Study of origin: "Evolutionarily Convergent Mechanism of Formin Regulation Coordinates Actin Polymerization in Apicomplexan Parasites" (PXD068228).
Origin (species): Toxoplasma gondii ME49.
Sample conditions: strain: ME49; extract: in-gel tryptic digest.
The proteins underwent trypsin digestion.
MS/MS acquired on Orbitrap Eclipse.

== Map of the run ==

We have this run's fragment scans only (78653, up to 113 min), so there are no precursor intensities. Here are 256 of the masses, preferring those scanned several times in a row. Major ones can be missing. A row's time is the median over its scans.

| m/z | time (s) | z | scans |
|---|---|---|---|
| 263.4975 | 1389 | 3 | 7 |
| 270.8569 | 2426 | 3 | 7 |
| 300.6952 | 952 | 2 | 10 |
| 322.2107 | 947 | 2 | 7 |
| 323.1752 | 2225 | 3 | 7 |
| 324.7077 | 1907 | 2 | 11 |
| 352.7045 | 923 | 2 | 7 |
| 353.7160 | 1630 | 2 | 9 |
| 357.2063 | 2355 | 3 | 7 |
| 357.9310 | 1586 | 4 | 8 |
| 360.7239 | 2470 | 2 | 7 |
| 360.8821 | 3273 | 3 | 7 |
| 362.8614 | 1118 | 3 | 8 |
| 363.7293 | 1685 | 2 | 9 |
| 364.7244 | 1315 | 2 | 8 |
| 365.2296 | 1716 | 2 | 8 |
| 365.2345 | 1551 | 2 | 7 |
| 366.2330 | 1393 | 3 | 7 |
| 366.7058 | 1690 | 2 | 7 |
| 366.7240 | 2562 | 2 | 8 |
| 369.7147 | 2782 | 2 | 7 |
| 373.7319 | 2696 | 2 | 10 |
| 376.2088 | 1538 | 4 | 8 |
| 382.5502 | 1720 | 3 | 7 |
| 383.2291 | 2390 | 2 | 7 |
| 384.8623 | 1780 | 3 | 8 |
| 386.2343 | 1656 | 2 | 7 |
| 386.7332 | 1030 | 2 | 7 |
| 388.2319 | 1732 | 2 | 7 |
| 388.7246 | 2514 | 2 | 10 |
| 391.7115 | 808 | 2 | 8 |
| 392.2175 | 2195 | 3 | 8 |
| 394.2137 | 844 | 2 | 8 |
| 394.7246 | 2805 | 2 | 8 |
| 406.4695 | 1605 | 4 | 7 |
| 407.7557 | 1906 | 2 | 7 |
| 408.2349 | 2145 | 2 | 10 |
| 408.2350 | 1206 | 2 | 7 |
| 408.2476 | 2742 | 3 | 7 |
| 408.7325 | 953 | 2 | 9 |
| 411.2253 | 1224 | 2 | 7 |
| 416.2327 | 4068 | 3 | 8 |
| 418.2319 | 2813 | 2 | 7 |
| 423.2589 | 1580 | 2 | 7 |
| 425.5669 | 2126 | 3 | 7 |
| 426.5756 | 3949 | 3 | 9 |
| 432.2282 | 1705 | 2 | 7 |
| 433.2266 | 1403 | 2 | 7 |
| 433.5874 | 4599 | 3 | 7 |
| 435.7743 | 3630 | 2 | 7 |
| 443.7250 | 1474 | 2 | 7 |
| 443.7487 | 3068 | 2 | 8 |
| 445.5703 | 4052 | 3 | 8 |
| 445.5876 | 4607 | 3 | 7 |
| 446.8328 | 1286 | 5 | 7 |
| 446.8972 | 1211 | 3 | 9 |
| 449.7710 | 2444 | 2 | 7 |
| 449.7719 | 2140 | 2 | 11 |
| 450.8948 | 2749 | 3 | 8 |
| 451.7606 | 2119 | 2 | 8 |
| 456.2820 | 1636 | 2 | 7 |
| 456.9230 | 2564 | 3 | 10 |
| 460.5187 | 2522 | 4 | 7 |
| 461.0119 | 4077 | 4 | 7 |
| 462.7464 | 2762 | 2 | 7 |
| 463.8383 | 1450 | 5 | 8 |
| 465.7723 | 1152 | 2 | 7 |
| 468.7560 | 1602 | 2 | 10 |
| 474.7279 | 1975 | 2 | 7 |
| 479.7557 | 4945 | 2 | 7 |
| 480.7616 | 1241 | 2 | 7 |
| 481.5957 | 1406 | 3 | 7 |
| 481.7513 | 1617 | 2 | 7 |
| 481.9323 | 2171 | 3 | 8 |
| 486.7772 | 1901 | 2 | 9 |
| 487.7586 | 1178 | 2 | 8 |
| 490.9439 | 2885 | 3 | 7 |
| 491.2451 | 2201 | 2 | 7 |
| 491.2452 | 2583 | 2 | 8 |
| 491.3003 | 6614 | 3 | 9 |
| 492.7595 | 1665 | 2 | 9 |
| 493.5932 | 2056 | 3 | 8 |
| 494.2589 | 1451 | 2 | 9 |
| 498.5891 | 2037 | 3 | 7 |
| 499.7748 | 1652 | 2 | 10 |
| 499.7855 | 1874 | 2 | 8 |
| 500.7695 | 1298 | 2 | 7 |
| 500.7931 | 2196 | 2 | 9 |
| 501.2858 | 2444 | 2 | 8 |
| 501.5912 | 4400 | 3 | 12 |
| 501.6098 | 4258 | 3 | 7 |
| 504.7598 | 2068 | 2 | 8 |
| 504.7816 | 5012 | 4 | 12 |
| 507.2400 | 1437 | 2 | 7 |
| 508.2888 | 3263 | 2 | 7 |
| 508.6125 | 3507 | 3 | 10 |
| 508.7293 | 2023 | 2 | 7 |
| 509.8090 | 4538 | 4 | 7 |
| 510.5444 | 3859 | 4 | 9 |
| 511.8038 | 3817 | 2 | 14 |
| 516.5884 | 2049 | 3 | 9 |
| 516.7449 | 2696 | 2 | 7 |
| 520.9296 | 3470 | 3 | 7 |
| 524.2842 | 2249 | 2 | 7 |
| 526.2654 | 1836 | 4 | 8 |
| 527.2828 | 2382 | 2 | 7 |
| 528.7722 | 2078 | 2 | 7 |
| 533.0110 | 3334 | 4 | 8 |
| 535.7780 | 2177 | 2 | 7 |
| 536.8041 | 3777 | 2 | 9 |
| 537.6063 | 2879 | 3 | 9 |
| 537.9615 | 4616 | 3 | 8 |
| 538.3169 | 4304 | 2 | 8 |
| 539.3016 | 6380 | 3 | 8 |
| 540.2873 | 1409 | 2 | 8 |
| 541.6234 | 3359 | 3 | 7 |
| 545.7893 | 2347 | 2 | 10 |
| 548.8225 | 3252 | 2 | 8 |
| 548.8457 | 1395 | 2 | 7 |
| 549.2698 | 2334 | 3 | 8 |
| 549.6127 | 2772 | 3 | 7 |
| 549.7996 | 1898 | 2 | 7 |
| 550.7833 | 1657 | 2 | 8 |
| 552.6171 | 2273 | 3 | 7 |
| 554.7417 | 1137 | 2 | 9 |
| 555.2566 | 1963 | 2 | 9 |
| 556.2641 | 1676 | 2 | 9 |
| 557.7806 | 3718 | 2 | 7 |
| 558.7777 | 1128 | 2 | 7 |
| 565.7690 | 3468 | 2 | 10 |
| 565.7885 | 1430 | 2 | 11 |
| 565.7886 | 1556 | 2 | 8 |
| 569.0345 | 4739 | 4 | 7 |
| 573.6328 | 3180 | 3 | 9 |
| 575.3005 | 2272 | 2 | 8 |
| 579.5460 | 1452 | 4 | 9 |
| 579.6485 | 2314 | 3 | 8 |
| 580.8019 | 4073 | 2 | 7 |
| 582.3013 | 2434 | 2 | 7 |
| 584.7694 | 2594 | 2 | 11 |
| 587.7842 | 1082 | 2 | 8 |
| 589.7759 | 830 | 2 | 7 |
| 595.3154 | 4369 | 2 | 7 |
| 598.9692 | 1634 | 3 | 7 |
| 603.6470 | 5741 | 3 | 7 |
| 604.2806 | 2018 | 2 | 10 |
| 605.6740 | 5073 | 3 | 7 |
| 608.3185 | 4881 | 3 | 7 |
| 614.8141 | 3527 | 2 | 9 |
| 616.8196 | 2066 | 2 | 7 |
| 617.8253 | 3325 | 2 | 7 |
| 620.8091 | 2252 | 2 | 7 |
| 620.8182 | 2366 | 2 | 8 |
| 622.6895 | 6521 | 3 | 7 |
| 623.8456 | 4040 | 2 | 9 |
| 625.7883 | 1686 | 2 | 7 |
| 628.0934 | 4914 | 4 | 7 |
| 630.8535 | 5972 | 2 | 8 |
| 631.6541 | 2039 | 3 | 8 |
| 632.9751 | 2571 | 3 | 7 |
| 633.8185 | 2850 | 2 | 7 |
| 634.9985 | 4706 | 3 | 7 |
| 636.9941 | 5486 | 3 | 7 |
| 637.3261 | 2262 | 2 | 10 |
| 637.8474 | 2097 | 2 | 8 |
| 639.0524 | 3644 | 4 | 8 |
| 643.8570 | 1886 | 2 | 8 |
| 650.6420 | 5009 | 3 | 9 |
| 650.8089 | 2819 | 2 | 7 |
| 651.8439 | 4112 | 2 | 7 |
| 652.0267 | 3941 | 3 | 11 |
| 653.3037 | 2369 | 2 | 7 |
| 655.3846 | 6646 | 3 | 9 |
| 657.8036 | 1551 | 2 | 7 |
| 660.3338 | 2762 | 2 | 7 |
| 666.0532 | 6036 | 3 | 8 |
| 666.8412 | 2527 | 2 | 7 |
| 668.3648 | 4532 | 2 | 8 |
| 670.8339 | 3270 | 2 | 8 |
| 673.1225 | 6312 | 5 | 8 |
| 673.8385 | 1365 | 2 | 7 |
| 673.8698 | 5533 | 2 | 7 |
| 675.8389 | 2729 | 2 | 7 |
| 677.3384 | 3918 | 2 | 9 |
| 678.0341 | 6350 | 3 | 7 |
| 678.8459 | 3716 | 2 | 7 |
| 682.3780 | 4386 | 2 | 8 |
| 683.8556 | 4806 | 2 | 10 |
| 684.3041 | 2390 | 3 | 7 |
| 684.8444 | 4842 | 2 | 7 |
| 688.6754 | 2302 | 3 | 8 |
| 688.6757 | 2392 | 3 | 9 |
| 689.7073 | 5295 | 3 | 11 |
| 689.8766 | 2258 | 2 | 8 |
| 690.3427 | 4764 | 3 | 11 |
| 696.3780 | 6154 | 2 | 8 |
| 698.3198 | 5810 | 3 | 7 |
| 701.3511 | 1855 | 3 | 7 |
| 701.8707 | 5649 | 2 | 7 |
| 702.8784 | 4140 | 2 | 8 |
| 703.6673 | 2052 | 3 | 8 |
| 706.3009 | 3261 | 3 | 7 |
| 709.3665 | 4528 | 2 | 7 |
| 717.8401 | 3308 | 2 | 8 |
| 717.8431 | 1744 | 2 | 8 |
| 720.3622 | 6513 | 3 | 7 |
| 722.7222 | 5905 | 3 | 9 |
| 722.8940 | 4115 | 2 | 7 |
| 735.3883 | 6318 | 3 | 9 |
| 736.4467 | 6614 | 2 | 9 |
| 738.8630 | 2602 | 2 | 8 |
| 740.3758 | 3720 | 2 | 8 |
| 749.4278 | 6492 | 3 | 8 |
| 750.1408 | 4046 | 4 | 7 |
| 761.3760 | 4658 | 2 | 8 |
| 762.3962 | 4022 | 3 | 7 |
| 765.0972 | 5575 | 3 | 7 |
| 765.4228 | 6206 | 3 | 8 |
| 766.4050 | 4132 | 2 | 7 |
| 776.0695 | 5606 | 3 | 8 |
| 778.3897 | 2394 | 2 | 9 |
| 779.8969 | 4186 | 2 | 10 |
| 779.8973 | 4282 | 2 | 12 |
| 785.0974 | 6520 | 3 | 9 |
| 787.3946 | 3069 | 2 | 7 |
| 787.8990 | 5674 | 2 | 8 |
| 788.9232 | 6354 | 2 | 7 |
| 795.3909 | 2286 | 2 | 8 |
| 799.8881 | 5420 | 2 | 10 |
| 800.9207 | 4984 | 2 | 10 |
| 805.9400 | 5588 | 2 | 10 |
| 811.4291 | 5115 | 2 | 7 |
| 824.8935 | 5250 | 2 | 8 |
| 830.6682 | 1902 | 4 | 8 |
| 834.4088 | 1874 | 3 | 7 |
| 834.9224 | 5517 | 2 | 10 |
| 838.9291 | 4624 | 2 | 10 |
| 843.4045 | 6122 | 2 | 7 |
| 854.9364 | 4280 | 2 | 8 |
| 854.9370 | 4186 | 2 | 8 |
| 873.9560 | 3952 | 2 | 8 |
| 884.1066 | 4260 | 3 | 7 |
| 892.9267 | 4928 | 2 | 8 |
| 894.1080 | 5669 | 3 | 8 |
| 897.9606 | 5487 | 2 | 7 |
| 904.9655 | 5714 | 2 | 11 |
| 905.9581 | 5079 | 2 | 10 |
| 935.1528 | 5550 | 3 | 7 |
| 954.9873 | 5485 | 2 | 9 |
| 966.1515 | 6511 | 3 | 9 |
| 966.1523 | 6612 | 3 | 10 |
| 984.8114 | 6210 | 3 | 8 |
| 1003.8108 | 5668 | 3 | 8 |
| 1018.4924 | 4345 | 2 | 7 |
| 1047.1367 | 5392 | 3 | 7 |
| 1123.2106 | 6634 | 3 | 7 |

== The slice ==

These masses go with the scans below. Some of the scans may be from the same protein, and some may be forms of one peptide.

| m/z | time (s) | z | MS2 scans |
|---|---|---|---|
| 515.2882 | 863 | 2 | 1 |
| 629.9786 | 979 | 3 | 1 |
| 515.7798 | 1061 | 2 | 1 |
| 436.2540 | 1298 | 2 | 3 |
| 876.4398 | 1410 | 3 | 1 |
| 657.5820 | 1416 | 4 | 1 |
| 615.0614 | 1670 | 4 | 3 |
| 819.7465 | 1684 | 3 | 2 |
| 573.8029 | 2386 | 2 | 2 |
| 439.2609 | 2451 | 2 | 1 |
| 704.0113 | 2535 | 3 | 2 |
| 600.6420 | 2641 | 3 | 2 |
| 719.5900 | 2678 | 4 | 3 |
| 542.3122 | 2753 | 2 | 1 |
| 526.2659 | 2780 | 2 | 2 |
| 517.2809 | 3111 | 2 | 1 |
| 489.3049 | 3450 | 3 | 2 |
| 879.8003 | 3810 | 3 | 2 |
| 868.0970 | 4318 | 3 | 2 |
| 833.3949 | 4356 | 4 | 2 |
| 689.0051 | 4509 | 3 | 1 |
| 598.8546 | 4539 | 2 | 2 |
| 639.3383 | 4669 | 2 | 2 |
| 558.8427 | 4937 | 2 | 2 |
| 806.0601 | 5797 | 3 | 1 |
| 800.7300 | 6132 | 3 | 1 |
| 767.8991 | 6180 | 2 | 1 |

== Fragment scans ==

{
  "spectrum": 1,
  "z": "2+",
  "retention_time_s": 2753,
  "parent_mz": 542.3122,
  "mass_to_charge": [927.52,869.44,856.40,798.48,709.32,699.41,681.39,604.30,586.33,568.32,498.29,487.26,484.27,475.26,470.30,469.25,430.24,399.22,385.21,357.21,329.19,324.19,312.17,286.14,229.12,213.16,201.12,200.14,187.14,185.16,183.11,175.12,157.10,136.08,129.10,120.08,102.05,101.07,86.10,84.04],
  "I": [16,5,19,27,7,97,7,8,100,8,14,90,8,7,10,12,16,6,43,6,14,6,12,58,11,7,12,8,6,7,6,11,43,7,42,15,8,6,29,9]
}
Fragment assignments: 175.12 = y1, 329.19 = y3, 430.24 = y4, 487.26 = y5, 586.33 = y6, 699.41 = y7, 798.48 = y8, 927.52 = y9, 157.10 = b2, 286.14 = b3, 385.21 = b4, 498.29 = b5, 312.17 = y3-NH3, 469.25 = y5-H2O, 568.32 = y6-H2O, 129.10 = a2, 357.21 = a4, 470.30 = a5, 185.16 = VI-CO internal, 201.12 = VE-CO internal, 213.16 = VI internal, 229.12 = VE internal, 84.04 = imm. E-H2O, 86.10 = imm. L/I, 102.05 = imm. E
Best hit: GVEVIVGTPGR
Certainty: high, 99%

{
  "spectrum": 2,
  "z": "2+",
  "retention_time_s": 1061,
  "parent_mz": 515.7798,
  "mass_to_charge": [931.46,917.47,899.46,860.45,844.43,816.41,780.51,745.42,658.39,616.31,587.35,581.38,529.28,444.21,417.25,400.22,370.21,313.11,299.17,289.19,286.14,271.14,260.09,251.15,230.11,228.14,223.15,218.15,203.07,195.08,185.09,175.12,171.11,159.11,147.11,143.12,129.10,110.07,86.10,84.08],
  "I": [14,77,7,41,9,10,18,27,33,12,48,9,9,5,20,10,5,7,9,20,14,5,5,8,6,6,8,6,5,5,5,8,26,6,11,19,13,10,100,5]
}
Fragment assignments: 147.11 = y1, 218.15 = y2, 289.19 = y3, 417.25 = y4, 587.35 = y6, 658.39 = y7, 745.42 = y8, 860.45 = y9, 917.47 = y10, 171.11 = b2, 286.14 = b3, 444.21 = b5, 129.10 = y1-H2O, 400.22 = y4-NH3, 899.46 = y10-H2O, 143.12 = a2, 203.07 = DS internal, 230.11 = SAA internal, 260.09 = GDS internal, 271.14 = QAA internal, 299.17 = AVQ internal, 370.21 = AAVQ internal, 84.08 = imm. K-NH3, 86.10 = imm. L/I
Best hit: LGDSAAVQAAK
Certainty: high, 99%

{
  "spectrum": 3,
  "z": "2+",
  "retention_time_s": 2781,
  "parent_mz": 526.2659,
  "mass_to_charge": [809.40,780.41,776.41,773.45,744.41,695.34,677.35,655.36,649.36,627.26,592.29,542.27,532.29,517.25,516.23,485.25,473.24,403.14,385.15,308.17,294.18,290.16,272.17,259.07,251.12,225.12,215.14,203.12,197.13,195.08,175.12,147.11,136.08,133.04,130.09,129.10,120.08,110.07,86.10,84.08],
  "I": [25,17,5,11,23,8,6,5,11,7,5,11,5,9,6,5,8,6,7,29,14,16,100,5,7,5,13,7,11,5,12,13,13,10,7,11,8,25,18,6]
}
Fragment assignments: 147.11 = y1, 294.18 = y2, 649.36 = y5, 809.40 = y6, 129.10 = y1-H2O, 130.09 = y1-NH3, 225.12 = b2-H2O, 385.15 = b3-H2O, 627.26 = b5-H2O, 215.14 = a2, 517.25 = prec-H2O 2+, 403.14 = C(cam)NQ internal, 516.23 = LC(cam)NQ internal, 84.08 = imm. K-NH3, 86.10 = imm. L/I, 120.08 = imm. F, 133.04 = imm. C(cam)
Best hit: ELC(cam)NQIFK
Certainty: high, 99%

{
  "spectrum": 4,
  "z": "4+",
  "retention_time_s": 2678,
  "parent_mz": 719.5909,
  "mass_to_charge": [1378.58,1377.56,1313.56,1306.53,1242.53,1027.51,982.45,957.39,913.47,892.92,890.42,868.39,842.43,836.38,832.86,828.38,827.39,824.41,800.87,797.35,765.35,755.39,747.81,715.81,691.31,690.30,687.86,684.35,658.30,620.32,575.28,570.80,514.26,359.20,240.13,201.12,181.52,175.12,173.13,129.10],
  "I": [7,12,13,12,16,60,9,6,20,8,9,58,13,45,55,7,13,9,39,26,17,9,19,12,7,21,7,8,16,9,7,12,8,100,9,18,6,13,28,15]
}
Fragment assignments: 175.12 = y1, 359.20 = y3, 575.28 = y5, 690.30 = y12 2+, 747.81 = y13 2+, 797.35 = y14 2+, 832.86 = y15 2+, 868.39 = y16 2+, 201.12 = b2, 684.35 = b6, 755.39 = b7, 842.43 = b8, 913.47 = b9, 1027.51 = b10, 514.26 = b10 2+, 570.80 = b11 2+, 658.30 = y12-CH4SO 2+, 715.81 = y13-CH4SO 2+, 765.35 = y14-CH4SO 2+, 800.87 = y15-CH4SO 2+, 836.38 = y16-CH4SO 2+, 824.41 = b8-H2O, 173.13 = a2
Best hit: SLEKPEASANLAAVDERGEGM(ox)ETDPSR
Certainty: high, 99%

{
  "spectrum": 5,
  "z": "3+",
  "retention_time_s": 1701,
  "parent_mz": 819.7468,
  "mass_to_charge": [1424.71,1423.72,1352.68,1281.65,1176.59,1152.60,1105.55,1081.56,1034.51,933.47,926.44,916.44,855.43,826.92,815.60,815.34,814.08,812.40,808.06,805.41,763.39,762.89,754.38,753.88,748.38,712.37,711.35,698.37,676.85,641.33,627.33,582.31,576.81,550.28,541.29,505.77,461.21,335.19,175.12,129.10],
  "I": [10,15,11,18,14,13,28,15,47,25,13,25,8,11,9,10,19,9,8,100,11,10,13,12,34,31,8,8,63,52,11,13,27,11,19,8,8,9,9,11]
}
Fragment assignments: 335.19 = y3, 550.28 = y5, 748.38 = y7, 805.41 = y8, 933.47 = y9, 1034.51 = y10, 1105.55 = y11, 1176.59 = y12, 505.77 = b8 2+, 1081.56 = b9, 541.29 = b9 2+, 1152.60 = b10, 576.81 = b10 2+, 1281.65 = b11, 641.33 = b11 2+, 1352.68 = b12, 676.85 = b12 2+, 1423.72 = b13, 712.37 = b13 2+, 762.89 = b14 2+, 826.92 = b15 2+, 855.43 = b16 2+, 129.10 = y1-H2O, 916.44 = y9-NH3, 753.88 = b14-H2O 2+, 814.08 = prec-NH3 3+, 754.38 = b14-H2O 2+ isotope, 763.39 = b14 2+ isotope
Best hit: KIERPEQEAAEAATQGPTSQTSK
Certainty: high, 99%

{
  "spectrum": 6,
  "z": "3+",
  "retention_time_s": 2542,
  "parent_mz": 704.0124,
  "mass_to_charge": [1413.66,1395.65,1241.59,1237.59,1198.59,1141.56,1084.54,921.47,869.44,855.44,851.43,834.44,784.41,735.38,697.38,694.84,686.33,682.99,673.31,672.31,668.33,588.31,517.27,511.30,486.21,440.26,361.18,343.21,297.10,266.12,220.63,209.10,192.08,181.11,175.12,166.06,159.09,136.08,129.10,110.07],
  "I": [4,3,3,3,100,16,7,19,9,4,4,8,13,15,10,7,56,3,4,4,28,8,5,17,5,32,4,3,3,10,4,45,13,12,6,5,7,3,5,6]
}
Fragment assignments: 175.12 = y1, 343.21 = y3, 440.26 = y4, 220.63 = y4 2+, 511.30 = y5, 697.38 = y6, 784.41 = y7, 855.44 = y8, 1241.59 = y12, 869.44 = b9, 851.43 = b9-H2O, 159.09 = imm. W
Best hit: VKSEPADAAPSDSASWAPPAR
Certainty: fairly high, 90%

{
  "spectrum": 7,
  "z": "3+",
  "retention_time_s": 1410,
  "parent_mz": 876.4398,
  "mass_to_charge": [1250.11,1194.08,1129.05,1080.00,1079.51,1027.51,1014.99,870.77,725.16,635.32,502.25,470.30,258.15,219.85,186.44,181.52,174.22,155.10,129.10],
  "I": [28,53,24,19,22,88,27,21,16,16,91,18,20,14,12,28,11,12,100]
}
Fragment assignments: 502.25 = y4, 1027.51 = y9, 1014.99 = y18 2+, 1079.51 = y19 2+, 1129.05 = y20 2+, 1250.11 = y22 2+, 470.30 = b4, 129.10 = y1-H2O, 258.15 = y2-H2O, 870.77 = prec-NH3 3+
Best hit: KLEVETAEEEGEKKPQQTAPEEK
Certainty: fairly high, 90%

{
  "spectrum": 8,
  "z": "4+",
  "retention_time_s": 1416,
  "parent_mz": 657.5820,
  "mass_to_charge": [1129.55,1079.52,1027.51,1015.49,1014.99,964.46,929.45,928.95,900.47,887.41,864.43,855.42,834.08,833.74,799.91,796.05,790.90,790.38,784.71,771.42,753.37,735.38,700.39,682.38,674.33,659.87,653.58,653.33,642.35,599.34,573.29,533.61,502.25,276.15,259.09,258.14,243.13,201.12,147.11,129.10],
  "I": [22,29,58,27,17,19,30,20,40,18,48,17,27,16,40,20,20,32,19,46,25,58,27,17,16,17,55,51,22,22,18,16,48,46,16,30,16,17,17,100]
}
The same neutral mass as scan 7, in a different charge state and at about the same time. Recurring here: scan 7's y4, y9, y18 2+ and y19 2+.
Fragment assignments: 147.11 = y1, 276.15 = y2, 502.25 = y4, 573.29 = y5, 674.33 = y6, 1027.51 = y9, 642.35 = y11 2+, 735.38 = y13 2+, 799.91 = y14 2+, 533.61 = y14 3+, 864.43 = y15 2+, 928.95 = y16 2+, 964.46 = y17 2+, 1014.99 = y18 2+, 1079.52 = y19 2+, 796.05 = y21 3+, 833.74 = y22 3+, 599.34 = b5, 700.39 = b6, 771.42 = b7, 900.47 = b8, 129.10 = y1-H2O, 258.14 = y2-H2O, 790.90 = y14-H2O 2+, 855.42 = y15-H2O 2+, 682.38 = b6-H2O, 653.33 = prec-NH3 4+, 243.13 = LE internal, 259.09 = EE internal, 653.58 = prec-NH3 4+ isotope, 834.08 = y22 3+ isotope, 929.45 = y16 2+ isotope, 1015.49 = y18 2+ isotope
Best hit: KLEVETAEEEGEKKPQQTAPEEK
Certainty: high, 99%

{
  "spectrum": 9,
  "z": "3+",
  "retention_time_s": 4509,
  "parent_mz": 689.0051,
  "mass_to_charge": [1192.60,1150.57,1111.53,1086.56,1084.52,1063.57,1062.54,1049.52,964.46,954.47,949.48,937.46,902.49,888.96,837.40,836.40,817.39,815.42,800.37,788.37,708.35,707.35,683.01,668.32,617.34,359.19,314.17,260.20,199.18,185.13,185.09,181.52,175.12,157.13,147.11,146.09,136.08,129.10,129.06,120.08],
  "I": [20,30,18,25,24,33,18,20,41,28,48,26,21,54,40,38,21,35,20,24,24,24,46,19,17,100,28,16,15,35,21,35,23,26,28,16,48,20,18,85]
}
Fragment assignments: 147.11 = y1, 359.19 = y3, 817.39 = y7, 964.46 = y8, 1111.53 = y9, 888.96 = y15 2+, 954.47 = b8, 129.10 = y1-H2O, 800.37 = y7-NH3, 836.40 = b7-NH3, 937.46 = b8-NH3, 1084.52 = b9-NH3, 788.37 = b13-H2O 2+, 683.01 = prec-H2O 3+, 120.08 = imm. F, 837.40 = b7-NH3 isotope
Best hit: QC(cam)PRPITTFFQC(cam)GLPDK
Certainty: fairly high, 90%

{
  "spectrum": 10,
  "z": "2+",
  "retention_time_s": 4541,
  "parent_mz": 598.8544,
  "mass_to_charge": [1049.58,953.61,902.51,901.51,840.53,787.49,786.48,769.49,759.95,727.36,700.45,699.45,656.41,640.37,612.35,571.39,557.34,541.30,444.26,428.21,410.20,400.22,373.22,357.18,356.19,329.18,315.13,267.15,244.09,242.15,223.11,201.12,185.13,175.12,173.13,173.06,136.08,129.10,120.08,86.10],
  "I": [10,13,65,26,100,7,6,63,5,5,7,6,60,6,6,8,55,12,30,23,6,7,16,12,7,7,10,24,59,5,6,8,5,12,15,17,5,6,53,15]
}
Fragment assignments: 175.12 = y1, 373.22 = y3, 444.26 = y4, 557.34 = y5, 656.41 = y6, 769.49 = y7, 840.53 = y8, 953.61 = y9, 173.06 = b2, 244.09 = b3, 357.18 = b4, 428.21 = b5, 541.30 = b6, 640.37 = b7, 356.19 = y3-NH3, 410.20 = b5-H2O, 329.18 = a4, 400.22 = a5, 185.13 = AI internal, 242.15 = GAI internal, 86.10 = imm. L/I
Best hit: DGAIALVIAPTR
Certainty: high, 99%

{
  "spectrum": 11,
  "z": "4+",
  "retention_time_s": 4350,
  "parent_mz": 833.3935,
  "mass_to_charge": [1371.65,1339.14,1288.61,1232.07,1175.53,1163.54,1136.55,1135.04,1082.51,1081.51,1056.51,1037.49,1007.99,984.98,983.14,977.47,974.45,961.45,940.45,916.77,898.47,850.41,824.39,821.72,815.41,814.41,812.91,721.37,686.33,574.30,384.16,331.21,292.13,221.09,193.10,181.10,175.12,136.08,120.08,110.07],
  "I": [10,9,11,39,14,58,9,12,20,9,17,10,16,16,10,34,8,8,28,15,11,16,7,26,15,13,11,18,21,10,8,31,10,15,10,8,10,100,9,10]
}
Fragment assignments: 175.12 = y1, 331.21 = y3, 574.30 = y5, 721.37 = y6, 850.41 = y7, 812.91 = y13 2+, 984.98 = y16 2+, 1135.04 = y19 2+, 1163.54 = y20 2+, 1232.07 = y21 2+, 821.72 = y21 3+, 1288.61 = y22 2+, 1339.14 = y23 2+, 916.77 = y24 3+, 940.45 = y25 3+, 983.14 = y26 3+, 1037.49 = y27 3+, 1056.51 = y28 3+, 221.09 = b2, 384.16 = b3, 193.10 = a2, 292.13 = YQ internal, 110.07 = imm. H, 120.08 = imm. F, 136.08 = imm. Y
Best hit: YGYQAATLHGGQDQTDREFTIQEFQDGVR
Certainty: high, 99%

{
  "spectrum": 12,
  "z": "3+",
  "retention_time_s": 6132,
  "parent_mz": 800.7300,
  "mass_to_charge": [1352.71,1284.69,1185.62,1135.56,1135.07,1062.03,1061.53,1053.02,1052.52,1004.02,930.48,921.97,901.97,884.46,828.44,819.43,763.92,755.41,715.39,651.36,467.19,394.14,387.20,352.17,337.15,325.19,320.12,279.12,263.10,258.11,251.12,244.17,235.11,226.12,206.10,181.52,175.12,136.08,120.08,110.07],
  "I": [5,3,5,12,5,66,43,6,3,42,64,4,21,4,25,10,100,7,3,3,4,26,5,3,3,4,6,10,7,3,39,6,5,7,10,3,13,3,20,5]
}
Fragment assignments: 175.12 = y1, 387.20 = y3, 651.36 = y12 2+, 715.39 = y13 2+, 763.92 = y14 2+, 828.44 = y15 2+, 901.97 = y16 2+, 930.48 = y17 2+, 1004.02 = y18 2+, 1061.53 = y19 2+, 1135.07 = y20 2+, 279.12 = b2, 394.14 = b3, 884.46 = y8-NH3, 1185.62 = y11-NH3, 1284.69 = y12-NH3, 755.41 = y14-NH3 2+, 819.43 = y15-H2O 2+, 921.97 = y17-NH3 2+, 1052.52 = y19-H2O 2+, 1053.02 = y19-NH3 2+, 251.12 = a2, 226.12 = PQ internal, 235.11 = FD-CO internal, 263.10 = FD internal, 320.12 = DFG internal, 325.19 = PQV internal, 352.17 = FGF internal, 467.19 = FDFG internal, 120.08 = imm. F, 1062.03 = y19 2+ isotope, 1135.56 = y20 2+ isotope
Best hit: MFDFGFEPQVTSIIASSRPDR
Certainty: high, 99%

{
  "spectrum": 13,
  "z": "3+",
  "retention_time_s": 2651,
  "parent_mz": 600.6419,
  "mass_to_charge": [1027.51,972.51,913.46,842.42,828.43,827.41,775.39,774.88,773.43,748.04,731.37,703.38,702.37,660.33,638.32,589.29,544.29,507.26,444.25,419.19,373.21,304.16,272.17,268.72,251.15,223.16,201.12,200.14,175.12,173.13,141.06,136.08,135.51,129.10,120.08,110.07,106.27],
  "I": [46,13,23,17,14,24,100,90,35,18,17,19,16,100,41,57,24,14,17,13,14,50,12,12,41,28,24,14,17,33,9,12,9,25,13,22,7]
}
Against scan 4, this peptide measures about 1075.43 Da lighter. Recurring here: that scan's b2, b8, b9, b10 and y1.
Fragment assignments: 175.12 = y1, 304.16 = y2, 419.19 = y3, 589.29 = y5, 660.33 = y6, 773.43 = y7, 201.12 = b2, 842.42 = b8, 913.46 = b9, 1027.51 = b10, 173.13 = a2
Best hit: SLEKPEASANLAAVDER
Certainty: high, 99%

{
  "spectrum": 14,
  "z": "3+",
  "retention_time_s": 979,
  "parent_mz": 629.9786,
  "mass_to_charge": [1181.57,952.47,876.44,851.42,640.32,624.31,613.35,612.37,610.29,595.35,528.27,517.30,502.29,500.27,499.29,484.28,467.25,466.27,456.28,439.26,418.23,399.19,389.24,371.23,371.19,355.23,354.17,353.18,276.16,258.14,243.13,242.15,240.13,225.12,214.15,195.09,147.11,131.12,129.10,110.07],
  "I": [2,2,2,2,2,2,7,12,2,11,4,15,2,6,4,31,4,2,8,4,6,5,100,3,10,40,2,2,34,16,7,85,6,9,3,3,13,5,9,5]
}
Fragment assignments: 147.11 = y1, 418.23 = y4, 851.42 = y8, 952.47 = y9, 1181.57 = y12, 195.09 = b2, 610.29 = b6, 129.10 = y1-H2O, 110.07 = imm. H
Best hit: HGASEKPAGTTSFQAPSSK
Certainty: fairly high, 90%

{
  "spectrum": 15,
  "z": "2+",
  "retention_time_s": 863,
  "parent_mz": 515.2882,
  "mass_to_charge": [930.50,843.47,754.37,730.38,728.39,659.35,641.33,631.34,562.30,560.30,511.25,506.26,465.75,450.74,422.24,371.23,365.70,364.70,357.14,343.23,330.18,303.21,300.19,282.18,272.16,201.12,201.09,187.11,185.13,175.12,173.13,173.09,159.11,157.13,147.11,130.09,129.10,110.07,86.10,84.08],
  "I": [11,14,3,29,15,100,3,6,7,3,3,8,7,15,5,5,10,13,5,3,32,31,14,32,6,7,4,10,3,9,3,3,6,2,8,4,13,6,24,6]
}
Fragment assignments: 175.12 = y1, 303.21 = y2, 562.30 = y5, 659.35 = y6, 330.18 = y6 2+, 730.38 = y7, 365.70 = y7 2+, 843.47 = y8, 422.24 = y8 2+, 930.50 = y9, 465.75 = y9 2+, 187.11 = b2, 300.19 = b3, 371.23 = b4, 641.33 = y6-H2O, 282.18 = b3-H2O, 159.11 = a2, 343.23 = a4, 157.13 = LA-CO internal, 173.13 = SL-CO internal, 185.13 = LA internal, 201.12 = SL internal, 272.16 = SLA internal, 357.14 = PSGD internal, 84.08 = imm. K-NH3, 86.10 = imm. L/I
Best hit: VSLAPSGDKR
Certainty: high, 99%

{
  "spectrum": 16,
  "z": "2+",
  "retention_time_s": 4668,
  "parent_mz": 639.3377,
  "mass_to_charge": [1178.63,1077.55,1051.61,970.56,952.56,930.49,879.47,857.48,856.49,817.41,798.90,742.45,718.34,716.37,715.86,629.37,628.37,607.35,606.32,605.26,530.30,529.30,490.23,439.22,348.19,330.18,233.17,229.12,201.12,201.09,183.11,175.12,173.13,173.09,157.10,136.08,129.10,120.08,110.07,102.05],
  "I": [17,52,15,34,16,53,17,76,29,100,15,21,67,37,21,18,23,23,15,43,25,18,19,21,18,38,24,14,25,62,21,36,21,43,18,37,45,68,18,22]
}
Fragment assignments: 175.12 = y1, 490.23 = y4, 605.26 = y5, 718.34 = y6, 817.41 = y7, 930.49 = y8, 1077.55 = y9, 201.12 = b2, 348.19 = b3, 183.11 = b2-H2O, 330.18 = b3-H2O, 173.13 = a2, 173.09 = EA-CO internal, 201.09 = EA internal, 229.12 = LD internal, 102.05 = imm. E, 120.08 = imm. F
Best hit: VTFIVLDEADR
Certainty: fairly high, 90%

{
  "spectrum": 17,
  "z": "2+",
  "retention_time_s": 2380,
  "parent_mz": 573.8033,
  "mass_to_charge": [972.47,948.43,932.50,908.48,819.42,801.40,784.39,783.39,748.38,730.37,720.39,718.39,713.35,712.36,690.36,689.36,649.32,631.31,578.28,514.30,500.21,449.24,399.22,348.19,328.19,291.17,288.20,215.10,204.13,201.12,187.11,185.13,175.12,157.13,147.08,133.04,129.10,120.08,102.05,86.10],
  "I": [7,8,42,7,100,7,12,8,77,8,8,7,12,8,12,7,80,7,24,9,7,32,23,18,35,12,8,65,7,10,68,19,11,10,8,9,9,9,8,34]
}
Fragment assignments: 204.13 = y2, 291.17 = y3, 348.19 = y4, 449.24 = y5, 578.28 = y6, 649.32 = y7, 748.38 = y8, 819.42 = y9, 932.50 = y10, 215.10 = b2, 328.19 = b3, 399.22 = b4, 129.10 = y1-H2O, 631.31 = y7-H2O, 730.37 = y8-H2O, 187.11 = a2, 157.13 = IA-CO internal, 185.13 = IA internal, 86.10 = imm. L/I, 102.05 = imm. E
Best hit: DVIAVAETGSGK
Certainty: high, 99%

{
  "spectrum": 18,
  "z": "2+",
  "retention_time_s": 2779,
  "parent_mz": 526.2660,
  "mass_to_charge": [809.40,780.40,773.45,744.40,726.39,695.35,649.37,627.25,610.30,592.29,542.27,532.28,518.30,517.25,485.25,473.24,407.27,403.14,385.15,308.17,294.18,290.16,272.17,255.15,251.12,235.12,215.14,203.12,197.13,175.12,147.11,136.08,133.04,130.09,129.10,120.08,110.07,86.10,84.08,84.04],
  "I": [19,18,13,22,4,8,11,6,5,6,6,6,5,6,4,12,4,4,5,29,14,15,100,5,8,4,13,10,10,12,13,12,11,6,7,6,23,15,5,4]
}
The same precursor as scan 3 and at about the same time. The peaks in common include scan 3's y1, y2, y5 and y6.
Fragment assignments: 147.11 = y1, 294.18 = y2, 407.27 = y3, 649.37 = y5, 809.40 = y6, 129.10 = y1-H2O, 130.09 = y1-NH3, 518.30 = y4-NH3, 385.15 = b3-H2O, 627.25 = b5-H2O, 215.14 = a2, 403.14 = C(cam)NQ internal, 84.04 = imm. E-H2O, 84.08 = imm. K-NH3, 86.10 = imm. L/I, 120.08 = imm. F, 133.04 = imm. C(cam)
Best hit: ELC(cam)NQIFK
Certainty: high, 99%

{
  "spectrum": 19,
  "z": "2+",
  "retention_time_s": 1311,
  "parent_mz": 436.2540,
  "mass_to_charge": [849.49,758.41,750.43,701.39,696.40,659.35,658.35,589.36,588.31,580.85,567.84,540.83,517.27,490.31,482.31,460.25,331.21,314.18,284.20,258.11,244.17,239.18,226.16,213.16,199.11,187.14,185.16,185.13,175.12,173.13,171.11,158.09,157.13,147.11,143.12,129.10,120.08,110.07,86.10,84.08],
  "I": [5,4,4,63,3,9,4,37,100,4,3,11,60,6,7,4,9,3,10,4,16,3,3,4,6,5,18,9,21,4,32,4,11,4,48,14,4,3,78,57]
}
Fragment assignments: 175.12 = y1, 331.21 = y3, 460.25 = y4, 517.27 = y5, 588.31 = y6, 701.39 = y7, 171.11 = b2, 284.20 = b3, 158.09 = y1-NH3, 314.18 = y3-NH3, 143.12 = a2, 157.13 = IA-CO internal, 185.13 = IA internal, 185.16 = VI-CO internal, 213.16 = VI internal, 258.11 = AGE internal, 86.10 = imm. L/I
Best hit: AVIAGEVGR
Certainty: high, 99%

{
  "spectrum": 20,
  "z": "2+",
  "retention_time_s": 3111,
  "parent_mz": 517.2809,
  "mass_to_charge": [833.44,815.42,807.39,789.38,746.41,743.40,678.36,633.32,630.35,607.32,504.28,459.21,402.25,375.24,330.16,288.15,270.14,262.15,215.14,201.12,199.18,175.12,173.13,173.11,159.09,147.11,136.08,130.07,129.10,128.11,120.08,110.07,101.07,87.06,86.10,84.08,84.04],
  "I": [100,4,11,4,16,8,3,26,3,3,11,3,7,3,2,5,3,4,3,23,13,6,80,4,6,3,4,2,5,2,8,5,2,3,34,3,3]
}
Fragment assignments: 175.12 = y1, 262.15 = y2, 375.24 = y3, 504.28 = y4, 633.32 = y5, 746.41 = y6, 833.44 = y7, 201.12 = b2, 288.15 = b3, 815.42 = y7-H2O, 270.14 = b3-H2O, 173.13 = a2, 459.21 = SLEE internal, 84.04 = imm. E-H2O, 86.10 = imm. L/I
Best hit: SISLEEISR
Certainty: high, 99%

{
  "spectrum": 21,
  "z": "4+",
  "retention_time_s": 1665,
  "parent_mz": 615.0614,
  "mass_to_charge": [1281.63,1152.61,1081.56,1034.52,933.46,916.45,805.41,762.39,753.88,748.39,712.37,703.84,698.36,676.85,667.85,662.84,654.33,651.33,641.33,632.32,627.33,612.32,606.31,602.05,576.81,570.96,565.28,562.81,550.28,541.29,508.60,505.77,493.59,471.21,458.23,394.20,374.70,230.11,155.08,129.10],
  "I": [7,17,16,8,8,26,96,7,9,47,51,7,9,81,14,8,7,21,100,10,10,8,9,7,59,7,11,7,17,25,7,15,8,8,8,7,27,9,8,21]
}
Same neutral mass as scan 5, at another charge. Recurring here: that scan's b11 2+, b12 2+, b13 2+, y5, y7, y8, y9 and y10.
Fragment assignments: 550.28 = y5, 651.33 = y6, 748.39 = y7, 374.70 = y7 2+, 805.41 = y8, 933.46 = y9, 1034.52 = y10, 505.77 = b8 2+, 1081.56 = b9, 541.29 = b9 2+, 1152.61 = b10, 576.81 = b10 2+, 1281.63 = b11, 641.33 = b11 2+, 676.85 = b12 2+, 712.37 = b13 2+, 129.10 = y1-H2O, 394.20 = y8-H2O 2+, 916.45 = y9-NH3, 458.23 = y9-H2O 2+, 632.32 = b11-H2O 2+, 667.85 = b12-H2O 2+, 703.84 = b13-NH3 2+, 753.88 = b14-H2O 2+, 155.08 = GP internal, 230.11 = TQ internal
Best hit: KIERPEQEAAEAATQGPTSQTSK
Certainty: high, 99%

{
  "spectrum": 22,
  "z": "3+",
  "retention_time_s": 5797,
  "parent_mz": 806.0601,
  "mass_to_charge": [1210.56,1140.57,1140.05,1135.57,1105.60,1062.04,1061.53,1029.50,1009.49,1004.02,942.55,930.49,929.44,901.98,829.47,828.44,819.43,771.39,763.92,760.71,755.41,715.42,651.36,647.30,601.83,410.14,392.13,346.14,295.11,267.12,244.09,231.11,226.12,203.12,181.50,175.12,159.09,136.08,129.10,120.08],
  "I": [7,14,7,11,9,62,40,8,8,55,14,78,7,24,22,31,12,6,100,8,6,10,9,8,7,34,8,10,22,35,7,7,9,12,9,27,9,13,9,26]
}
Relative to scan 12, the neutral mass is about 15.99 Da heavier. Shared peaks include that scan's y1, y12 2+, y14 2+, y15 2+, y16 2+, y17 2+, y18 2+ and y19 2+. Shifted by that mass: that scan's b2 to 295.11, b3 to 410.14.
Fragment assignments: 175.12 = y1, 601.83 = y11 2+, 651.36 = y12 2+, 763.92 = y14 2+, 828.44 = y15 2+, 901.98 = y16 2+, 930.49 = y17 2+, 1004.02 = y18 2+, 1061.53 = y19 2+, 295.11 = b2, 410.14 = b3, 755.41 = y14-NH3 2+, 819.43 = y15-H2O 2+, 231.11 = b2-CH4SO, 346.14 = b3-CH4SO, 392.13 = b3-H2O, 267.12 = a2, 226.12 = PQ internal, 120.08 = imm. F, 1062.04 = y19 2+ isotope
Best hit: M(ox)FDFGFEPQVTSIIASSRPDR
Certainty: fairly high, 90%

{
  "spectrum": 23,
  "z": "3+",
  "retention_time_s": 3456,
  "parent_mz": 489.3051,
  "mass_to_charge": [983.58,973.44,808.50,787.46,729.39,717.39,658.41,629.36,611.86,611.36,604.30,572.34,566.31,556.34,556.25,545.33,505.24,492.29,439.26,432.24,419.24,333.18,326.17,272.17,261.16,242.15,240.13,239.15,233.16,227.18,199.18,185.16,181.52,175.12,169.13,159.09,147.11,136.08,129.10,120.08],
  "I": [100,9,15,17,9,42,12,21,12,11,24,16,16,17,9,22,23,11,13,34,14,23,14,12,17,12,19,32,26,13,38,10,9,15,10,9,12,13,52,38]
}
Fragment assignments: 147.11 = y1, 333.18 = y3, 432.24 = y4, 545.33 = y5, 658.41 = y6, 787.46 = y7, 983.58 = y9, 492.29 = y9 2+, 556.34 = y10 2+, 227.18 = b2, 808.50 = b7, 129.10 = y1-H2O, 611.36 = y11-H2O 2+, 611.86 = y11-NH3 2+, 233.16 = b4-H2O 2+, 199.18 = a2, 242.15 = LQ internal, 326.17 = PVE internal, 439.26 = PVEI internal
Best hit: ILQKPVEIIVGEK
Certainty: high, 99%

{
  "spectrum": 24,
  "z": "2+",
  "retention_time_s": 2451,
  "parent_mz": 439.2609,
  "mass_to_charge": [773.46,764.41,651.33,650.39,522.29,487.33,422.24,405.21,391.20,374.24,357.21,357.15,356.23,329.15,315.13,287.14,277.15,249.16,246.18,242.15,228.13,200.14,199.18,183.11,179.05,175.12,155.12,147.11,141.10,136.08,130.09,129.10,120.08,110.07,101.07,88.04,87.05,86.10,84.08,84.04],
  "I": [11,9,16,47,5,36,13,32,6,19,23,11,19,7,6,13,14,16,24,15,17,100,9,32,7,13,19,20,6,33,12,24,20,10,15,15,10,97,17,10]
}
Fragment assignments: 147.11 = y1, 246.18 = y2, 374.24 = y3, 487.33 = y4, 650.39 = y5, 228.13 = b2, 391.20 = b3, 129.10 = y1-H2O, 130.09 = y1-NH3, 356.23 = y3-H2O, 357.21 = y3-NH3, 87.05 = a1, 200.14 = a2, 242.15 = IQ internal, 249.16 = LY-CO internal, 277.15 = LY internal, 405.21 = YIQ internal, 84.04 = imm. Q-NH3, 84.08 = imm. K-NH3, 86.10 = imm. L/I, 101.07 = imm. Q, 136.08 = imm. Y
Best hit: NLYIQVK
Certainty: high, 99%

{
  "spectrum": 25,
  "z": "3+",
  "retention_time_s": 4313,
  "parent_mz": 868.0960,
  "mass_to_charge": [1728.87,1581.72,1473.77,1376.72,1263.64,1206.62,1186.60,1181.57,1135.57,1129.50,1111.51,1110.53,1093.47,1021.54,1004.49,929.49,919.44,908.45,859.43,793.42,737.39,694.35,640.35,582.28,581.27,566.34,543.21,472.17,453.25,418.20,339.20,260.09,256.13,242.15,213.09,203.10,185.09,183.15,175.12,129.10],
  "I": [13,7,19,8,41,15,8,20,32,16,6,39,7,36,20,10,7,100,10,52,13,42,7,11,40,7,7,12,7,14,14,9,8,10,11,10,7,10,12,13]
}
Fragment assignments: 175.12 = y1, 418.20 = y4, 581.27 = y5, 694.35 = y6, 793.42 = y7, 908.45 = y8, 1021.54 = y9, 1135.57 = y10, 1206.62 = y11, 1263.64 = y12, 1376.72 = y13, 1473.77 = y14, 737.39 = y14 2+, 1186.60 = y24 2+, 1129.50 = b12, 213.09 = b2-H2O, 472.17 = b5-H2O, 543.21 = b6-H2O, 1111.51 = b12-H2O, 203.10 = a2, 185.09 = PS internal, 242.15 = LGA internal, 256.13 = PSA internal, 260.09 = SGD internal, 339.20 = APLG internal, 453.25 = PLGAN internal
Best hit: ETSGDAGQKPSAPLGANIDVIYGGER
Certainty: high, 99%

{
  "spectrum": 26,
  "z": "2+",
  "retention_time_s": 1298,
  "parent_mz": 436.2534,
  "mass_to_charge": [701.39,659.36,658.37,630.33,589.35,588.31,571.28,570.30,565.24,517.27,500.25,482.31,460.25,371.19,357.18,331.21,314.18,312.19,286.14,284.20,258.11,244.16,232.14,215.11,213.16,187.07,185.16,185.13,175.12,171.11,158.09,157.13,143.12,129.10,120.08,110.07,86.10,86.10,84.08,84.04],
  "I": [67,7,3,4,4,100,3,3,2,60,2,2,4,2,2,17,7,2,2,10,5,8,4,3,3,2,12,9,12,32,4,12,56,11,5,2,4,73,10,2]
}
The same precursor as scan 19 and at about the same time. The peaks in common include that scan's b2, b3, y1, y3, y4, y5, y6 and y7.
Fragment assignments: 175.12 = y1, 232.14 = y2, 331.21 = y3, 460.25 = y4, 517.27 = y5, 588.31 = y6, 701.39 = y7, 171.11 = b2, 284.20 = b3, 158.09 = y1-NH3, 215.11 = y2-NH3, 314.18 = y3-NH3, 500.25 = y5-NH3, 570.30 = y6-H2O, 571.28 = y6-NH3, 143.12 = a2, 157.13 = IA-CO internal, 185.13 = IA internal, 185.16 = VI-CO internal, 187.07 = GE internal, 213.16 = VI internal, 258.11 = AGE internal, 286.14 = GEV internal, 357.18 = AGEV internal, 371.19 = IAGE internal, 84.04 = imm. E-H2O, 86.10 = imm. L/I
Best hit: AVIAGEVGR
Certainty: high, 99%

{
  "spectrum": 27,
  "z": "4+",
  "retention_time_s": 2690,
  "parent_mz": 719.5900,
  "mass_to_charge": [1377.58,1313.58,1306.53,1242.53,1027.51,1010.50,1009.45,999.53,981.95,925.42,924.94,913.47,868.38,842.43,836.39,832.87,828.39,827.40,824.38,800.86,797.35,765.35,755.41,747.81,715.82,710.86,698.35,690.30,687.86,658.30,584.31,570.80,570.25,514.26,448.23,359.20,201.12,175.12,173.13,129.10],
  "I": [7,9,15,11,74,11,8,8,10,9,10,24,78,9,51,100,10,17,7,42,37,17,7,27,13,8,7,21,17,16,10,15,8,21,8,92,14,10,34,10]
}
Same precursor as scan 4 and at about the same time. Recurring here: scan 4's b11 2+, y1, y3, y12 2+, y13 2+, y14 2+, y15 2+ and y16 2+.
Fragment assignments: 175.12 = y1, 359.20 = y3, 690.30 = y12 2+, 747.81 = y13 2+, 797.35 = y14 2+, 832.87 = y15 2+, 868.38 = y16 2+, 924.94 = y17 2+, 981.95 = y18 2+, 201.12 = b2, 755.41 = b7, 842.43 = b8, 913.47 = b9, 1027.51 = b10, 514.26 = b10 2+, 570.80 = b11 2+, 658.30 = y12-CH4SO 2+, 765.35 = y14-CH4SO 2+, 800.86 = y15-CH4SO 2+, 836.39 = y16-CH4SO 2+, 448.23 = b9-H2O 2+, 1010.50 = b10-NH3, 173.13 = a2, 570.25 = PEASAN internal
Best hit: SLEKPEASANLAAVDERGEGM(ox)ETDPSR
Certainty: fairly high, 90%

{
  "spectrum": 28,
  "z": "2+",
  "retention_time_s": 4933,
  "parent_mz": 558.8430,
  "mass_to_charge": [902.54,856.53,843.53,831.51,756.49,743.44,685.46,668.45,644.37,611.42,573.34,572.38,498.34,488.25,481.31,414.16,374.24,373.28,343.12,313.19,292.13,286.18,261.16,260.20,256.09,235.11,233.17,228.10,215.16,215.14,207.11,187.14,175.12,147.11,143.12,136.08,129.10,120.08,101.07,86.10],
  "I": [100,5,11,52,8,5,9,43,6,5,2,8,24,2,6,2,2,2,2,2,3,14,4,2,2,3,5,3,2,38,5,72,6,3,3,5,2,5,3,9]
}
Fragment assignments: 175.12 = y1, 498.34 = y4, 611.42 = y5, 668.45 = y6, 831.51 = y7, 902.54 = y8, 215.14 = b2, 286.18 = b3, 481.31 = y4-NH3, 488.25 = b5-H2O, 187.14 = a2, 207.11 = AY-CO internal, 235.11 = AY internal, 292.13 = AYG internal, 86.10 = imm. L/I, 136.08 = imm. Y
Best hit: TLAYGLPLIR
Certainty: high, 99%
Probable co-eluting peptide: DGTSALAQLLK (2+, m/z 558.82): 147.11 = y1, 260.20 = y2, 373.28 = y3, 572.38 = y5, 685.46 = y6, 756.49 = y7, 843.53 = y8

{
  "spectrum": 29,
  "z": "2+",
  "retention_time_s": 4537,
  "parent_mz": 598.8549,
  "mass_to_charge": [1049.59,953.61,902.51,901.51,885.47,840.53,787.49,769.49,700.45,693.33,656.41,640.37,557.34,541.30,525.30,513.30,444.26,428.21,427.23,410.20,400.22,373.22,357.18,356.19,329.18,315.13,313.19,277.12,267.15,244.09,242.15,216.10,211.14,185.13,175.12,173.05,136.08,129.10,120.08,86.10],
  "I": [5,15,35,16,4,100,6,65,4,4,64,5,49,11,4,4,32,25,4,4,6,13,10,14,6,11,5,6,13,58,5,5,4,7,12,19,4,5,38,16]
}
Same precursor as scan 10 and at about the same time. Shared peaks include scan 10's y1, y3, y4, y5, y6, y7, y8 and y9.
Fragment assignments: 175.12 = y1, 373.22 = y3, 444.26 = y4, 557.34 = y5, 656.41 = y6, 769.49 = y7, 840.53 = y8, 953.61 = y9, 173.05 = b2, 244.09 = b3, 357.18 = b4, 428.21 = b5, 541.30 = b6, 640.37 = b7, 356.19 = y3-NH3, 427.23 = y4-NH3, 410.20 = b5-H2O, 216.10 = a3, 329.18 = a4, 400.22 = a5, 513.30 = a6, 185.13 = AI internal, 242.15 = GAI internal, 313.19 = GAIA internal, 86.10 = imm. L/I
Best hit: DGAIALVIAPTR
Certainty: high, 99%

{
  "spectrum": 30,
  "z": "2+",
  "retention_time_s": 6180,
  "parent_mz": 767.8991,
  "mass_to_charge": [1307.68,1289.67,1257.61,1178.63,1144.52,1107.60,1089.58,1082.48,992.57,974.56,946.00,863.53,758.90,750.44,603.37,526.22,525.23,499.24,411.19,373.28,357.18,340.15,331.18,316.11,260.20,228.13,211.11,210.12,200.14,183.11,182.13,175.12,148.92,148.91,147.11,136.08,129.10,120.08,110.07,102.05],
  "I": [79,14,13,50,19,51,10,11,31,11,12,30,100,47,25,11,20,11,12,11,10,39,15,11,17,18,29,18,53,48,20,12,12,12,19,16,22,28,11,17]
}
Fragment assignments: 147.11 = y1, 260.20 = y2, 373.28 = y3, 603.37 = y5, 750.44 = y6, 863.53 = y7, 992.57 = y8, 1107.60 = y9, 1178.63 = y10, 1307.68 = y11, 228.13 = b2, 357.18 = b3, 129.10 = y1-H2O, 974.56 = y8-H2O, 1089.58 = y9-H2O, 1289.67 = y11-H2O, 210.12 = b2-H2O, 211.11 = b2-NH3, 340.15 = b3-NH3, 411.19 = b4-NH3, 525.23 = b5-H2O, 526.22 = b5-NH3, 1144.52 = b10-H2O, 1257.61 = b11-H2O, 200.14 = a2, 758.90 = prec-H2O 2+, 316.11 = EAD internal, 102.05 = imm. E, 120.08 = imm. F
Best hit: QVEADELFTELLK
Certainty: fairly high, 90%

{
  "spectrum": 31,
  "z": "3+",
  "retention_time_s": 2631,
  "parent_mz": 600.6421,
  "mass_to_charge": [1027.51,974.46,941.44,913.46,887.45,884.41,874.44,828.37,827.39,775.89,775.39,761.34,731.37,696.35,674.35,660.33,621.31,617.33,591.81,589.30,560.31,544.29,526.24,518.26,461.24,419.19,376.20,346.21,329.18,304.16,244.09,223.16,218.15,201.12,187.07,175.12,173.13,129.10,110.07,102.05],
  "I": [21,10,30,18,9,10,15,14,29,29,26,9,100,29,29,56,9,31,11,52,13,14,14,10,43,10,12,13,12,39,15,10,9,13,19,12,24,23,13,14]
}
The same precursor as scan 13 and at about the same time. Shared peaks include scan 13's b2, b9, b10, y1, y2, y3, y5 and y6.
Fragment assignments: 175.12 = y1, 304.16 = y2, 419.19 = y3, 518.26 = y4, 589.30 = y5, 660.33 = y6, 887.45 = y8, 201.12 = b2, 913.46 = b9, 1027.51 = b10, 173.13 = a2, 102.05 = imm. E
Best hit: SLEKPEASANLAAVDER
Certainty: high, 99%
Probable co-eluting peptide: LGMHSLGMGGEGGGVDQAK (3+, m/z 600.95): 218.15 = y2, 346.21 = y3, 461.24 = y4, 526.24 = b5, 617.33 = y6, 674.35 = y7, 696.35 = b7, 731.37 = y8, 827.39 = b8, 884.41 = b9, 941.44 = b10, 974.46 = y11

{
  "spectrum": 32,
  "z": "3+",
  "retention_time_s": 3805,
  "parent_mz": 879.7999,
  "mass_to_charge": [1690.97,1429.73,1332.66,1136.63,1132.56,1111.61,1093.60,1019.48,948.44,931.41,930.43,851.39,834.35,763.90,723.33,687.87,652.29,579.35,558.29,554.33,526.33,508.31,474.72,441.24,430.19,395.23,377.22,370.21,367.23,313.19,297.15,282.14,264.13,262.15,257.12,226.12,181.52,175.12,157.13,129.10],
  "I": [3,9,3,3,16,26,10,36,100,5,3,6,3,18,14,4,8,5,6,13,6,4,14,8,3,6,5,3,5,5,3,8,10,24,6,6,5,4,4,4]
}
Fragment assignments: 175.12 = y1, 262.15 = y2, 652.29 = y6, 723.33 = y7, 851.39 = y8, 948.44 = y9, 474.72 = y9 2+, 1019.48 = y10, 1132.56 = y11, 1332.66 = y13, 1429.73 = y14, 763.90 = y15 2+, 313.19 = b3, 441.24 = b4, 554.33 = b5, 1111.61 = b11, 834.35 = y8-NH3, 930.43 = y9-H2O, 931.41 = y9-NH3, 1093.60 = b11-H2O, 687.87 = b14-H2O 2+, 157.13 = a2, 226.12 = PQ internal, 257.12 = QQ internal, 264.13 = SPP-H2O internal, 282.14 = SPP internal, 297.15 = APQ internal, 370.21 = LQQ internal, 395.23 = PPSL internal, 430.19 = PTSGS internal, 508.31 = PPSLL internal, 579.35 = PPSLLA internal
Best hit: ALQQLKPTSGSPPSLLAPQASTSDSR
Certainty: high, 99%

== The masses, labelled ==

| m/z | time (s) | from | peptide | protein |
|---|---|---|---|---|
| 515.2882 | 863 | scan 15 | VSLAPSGDKR | RNA helicase (S8GJH3) |
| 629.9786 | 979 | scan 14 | HGASEKPAGTTSFQAPSSK | RNA helicase (S8GJH3) |
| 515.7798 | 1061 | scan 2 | LGDSAAVQAAK | RNA helicase (S8GJH3) |
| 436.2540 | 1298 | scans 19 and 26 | AVIAGEVGR | RNA helicase (S8GJH3) |
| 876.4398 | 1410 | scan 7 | KLEVETAEEEGEKKPQQTAPEEK | RNA helicase (S8GJH3) |
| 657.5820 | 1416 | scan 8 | KLEVETAEEEGEKKPQQTAPEEK | RNA helicase (S8GJH3) |
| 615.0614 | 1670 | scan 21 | KIERPEQEAAEAATQGPTSQTSK | RNA helicase (S8GJH3) |
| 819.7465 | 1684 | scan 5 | KIERPEQEAAEAATQGPTSQTSK | RNA helicase (S8GJH3) |
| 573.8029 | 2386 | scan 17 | DVIAVAETGSGK | RNA helicase (S8GJH3) |
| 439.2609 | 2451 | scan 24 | NLYIQVK | RNA helicase (S8GJH3) |
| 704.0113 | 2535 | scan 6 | VKSEPADAAPSDSASWAPPAR | RNA helicase (S8GJH3) |
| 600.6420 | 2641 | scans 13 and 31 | SLEKPEASANLAAVDER | RNA helicase (S8GJH3) |
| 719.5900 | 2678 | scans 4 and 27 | SLEKPEASANLAAVDERGEGM(ox)ETDPSR | RNA helicase (S8GJH3) |
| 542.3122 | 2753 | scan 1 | GVEVIVGTPGR | RNA helicase (S8GJH3) |
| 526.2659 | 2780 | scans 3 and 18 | ELC(cam)NQIFK | RNA helicase (S8GJH3) |
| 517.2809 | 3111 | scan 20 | SISLEEISR | RNA helicase (S8GJH3) |
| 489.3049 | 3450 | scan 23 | ILQKPVEIIVGEK | RNA helicase (S8GJH3) |
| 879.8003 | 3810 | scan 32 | ALQQLKPTSGSPPSLLAPQASTSDSR | RNA helicase (S8GJH3) |
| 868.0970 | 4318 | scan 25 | ETSGDAGQKPSAPLGANIDVIYGGER | RNA helicase (S8GJH3) |
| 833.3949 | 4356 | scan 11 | YGYQAATLHGGQDQTDREFTIQEFQDGVR | RNA helicase (S8GJH3) |
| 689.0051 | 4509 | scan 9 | QC(cam)PRPITTFFQC(cam)GLPDK | RNA helicase (S8GJH3) |
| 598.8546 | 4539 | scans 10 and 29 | DGAIALVIAPTR | RNA helicase (S8GJH3) |
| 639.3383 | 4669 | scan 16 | VTFIVLDEADR | RNA helicase (S8GJH3) |
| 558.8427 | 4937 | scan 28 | TLAYGLPLIR | RNA helicase (S8GJH3) |
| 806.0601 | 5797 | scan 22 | M(ox)FDFGFEPQVTSIIASSRPDR | RNA helicase (S8GJH3) |
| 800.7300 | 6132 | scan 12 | MFDFGFEPQVTSIIASSRPDR | RNA helicase (S8GJH3) |
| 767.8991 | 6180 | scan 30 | QVEADELFTELLK | RNA helicase (S8GJH3) |

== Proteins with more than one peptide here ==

- Scans 1, 2, 3, 4, 5, 6, 7, 8, 9, 10, 11, 12, 13, 14, 15, 16, 17, 18, 19, 20, 21, 22, 23, 24, 25, 26, 27, 28, 29, 30, 31 and 32: 24 peptides of RNA helicase (TGME49_221660, S8GJH3). These scans cover residues 292-314, 327-352, 363-391, 401-411, 463-488, 642-650, 727-753, 756-776, 849-857, 935-941, 967-983, 1012-1033, 1050-1072, 1087-1106, 1138-1148, 1166-1197, 1217-1229 and 1272-1313 of its 1850 residues.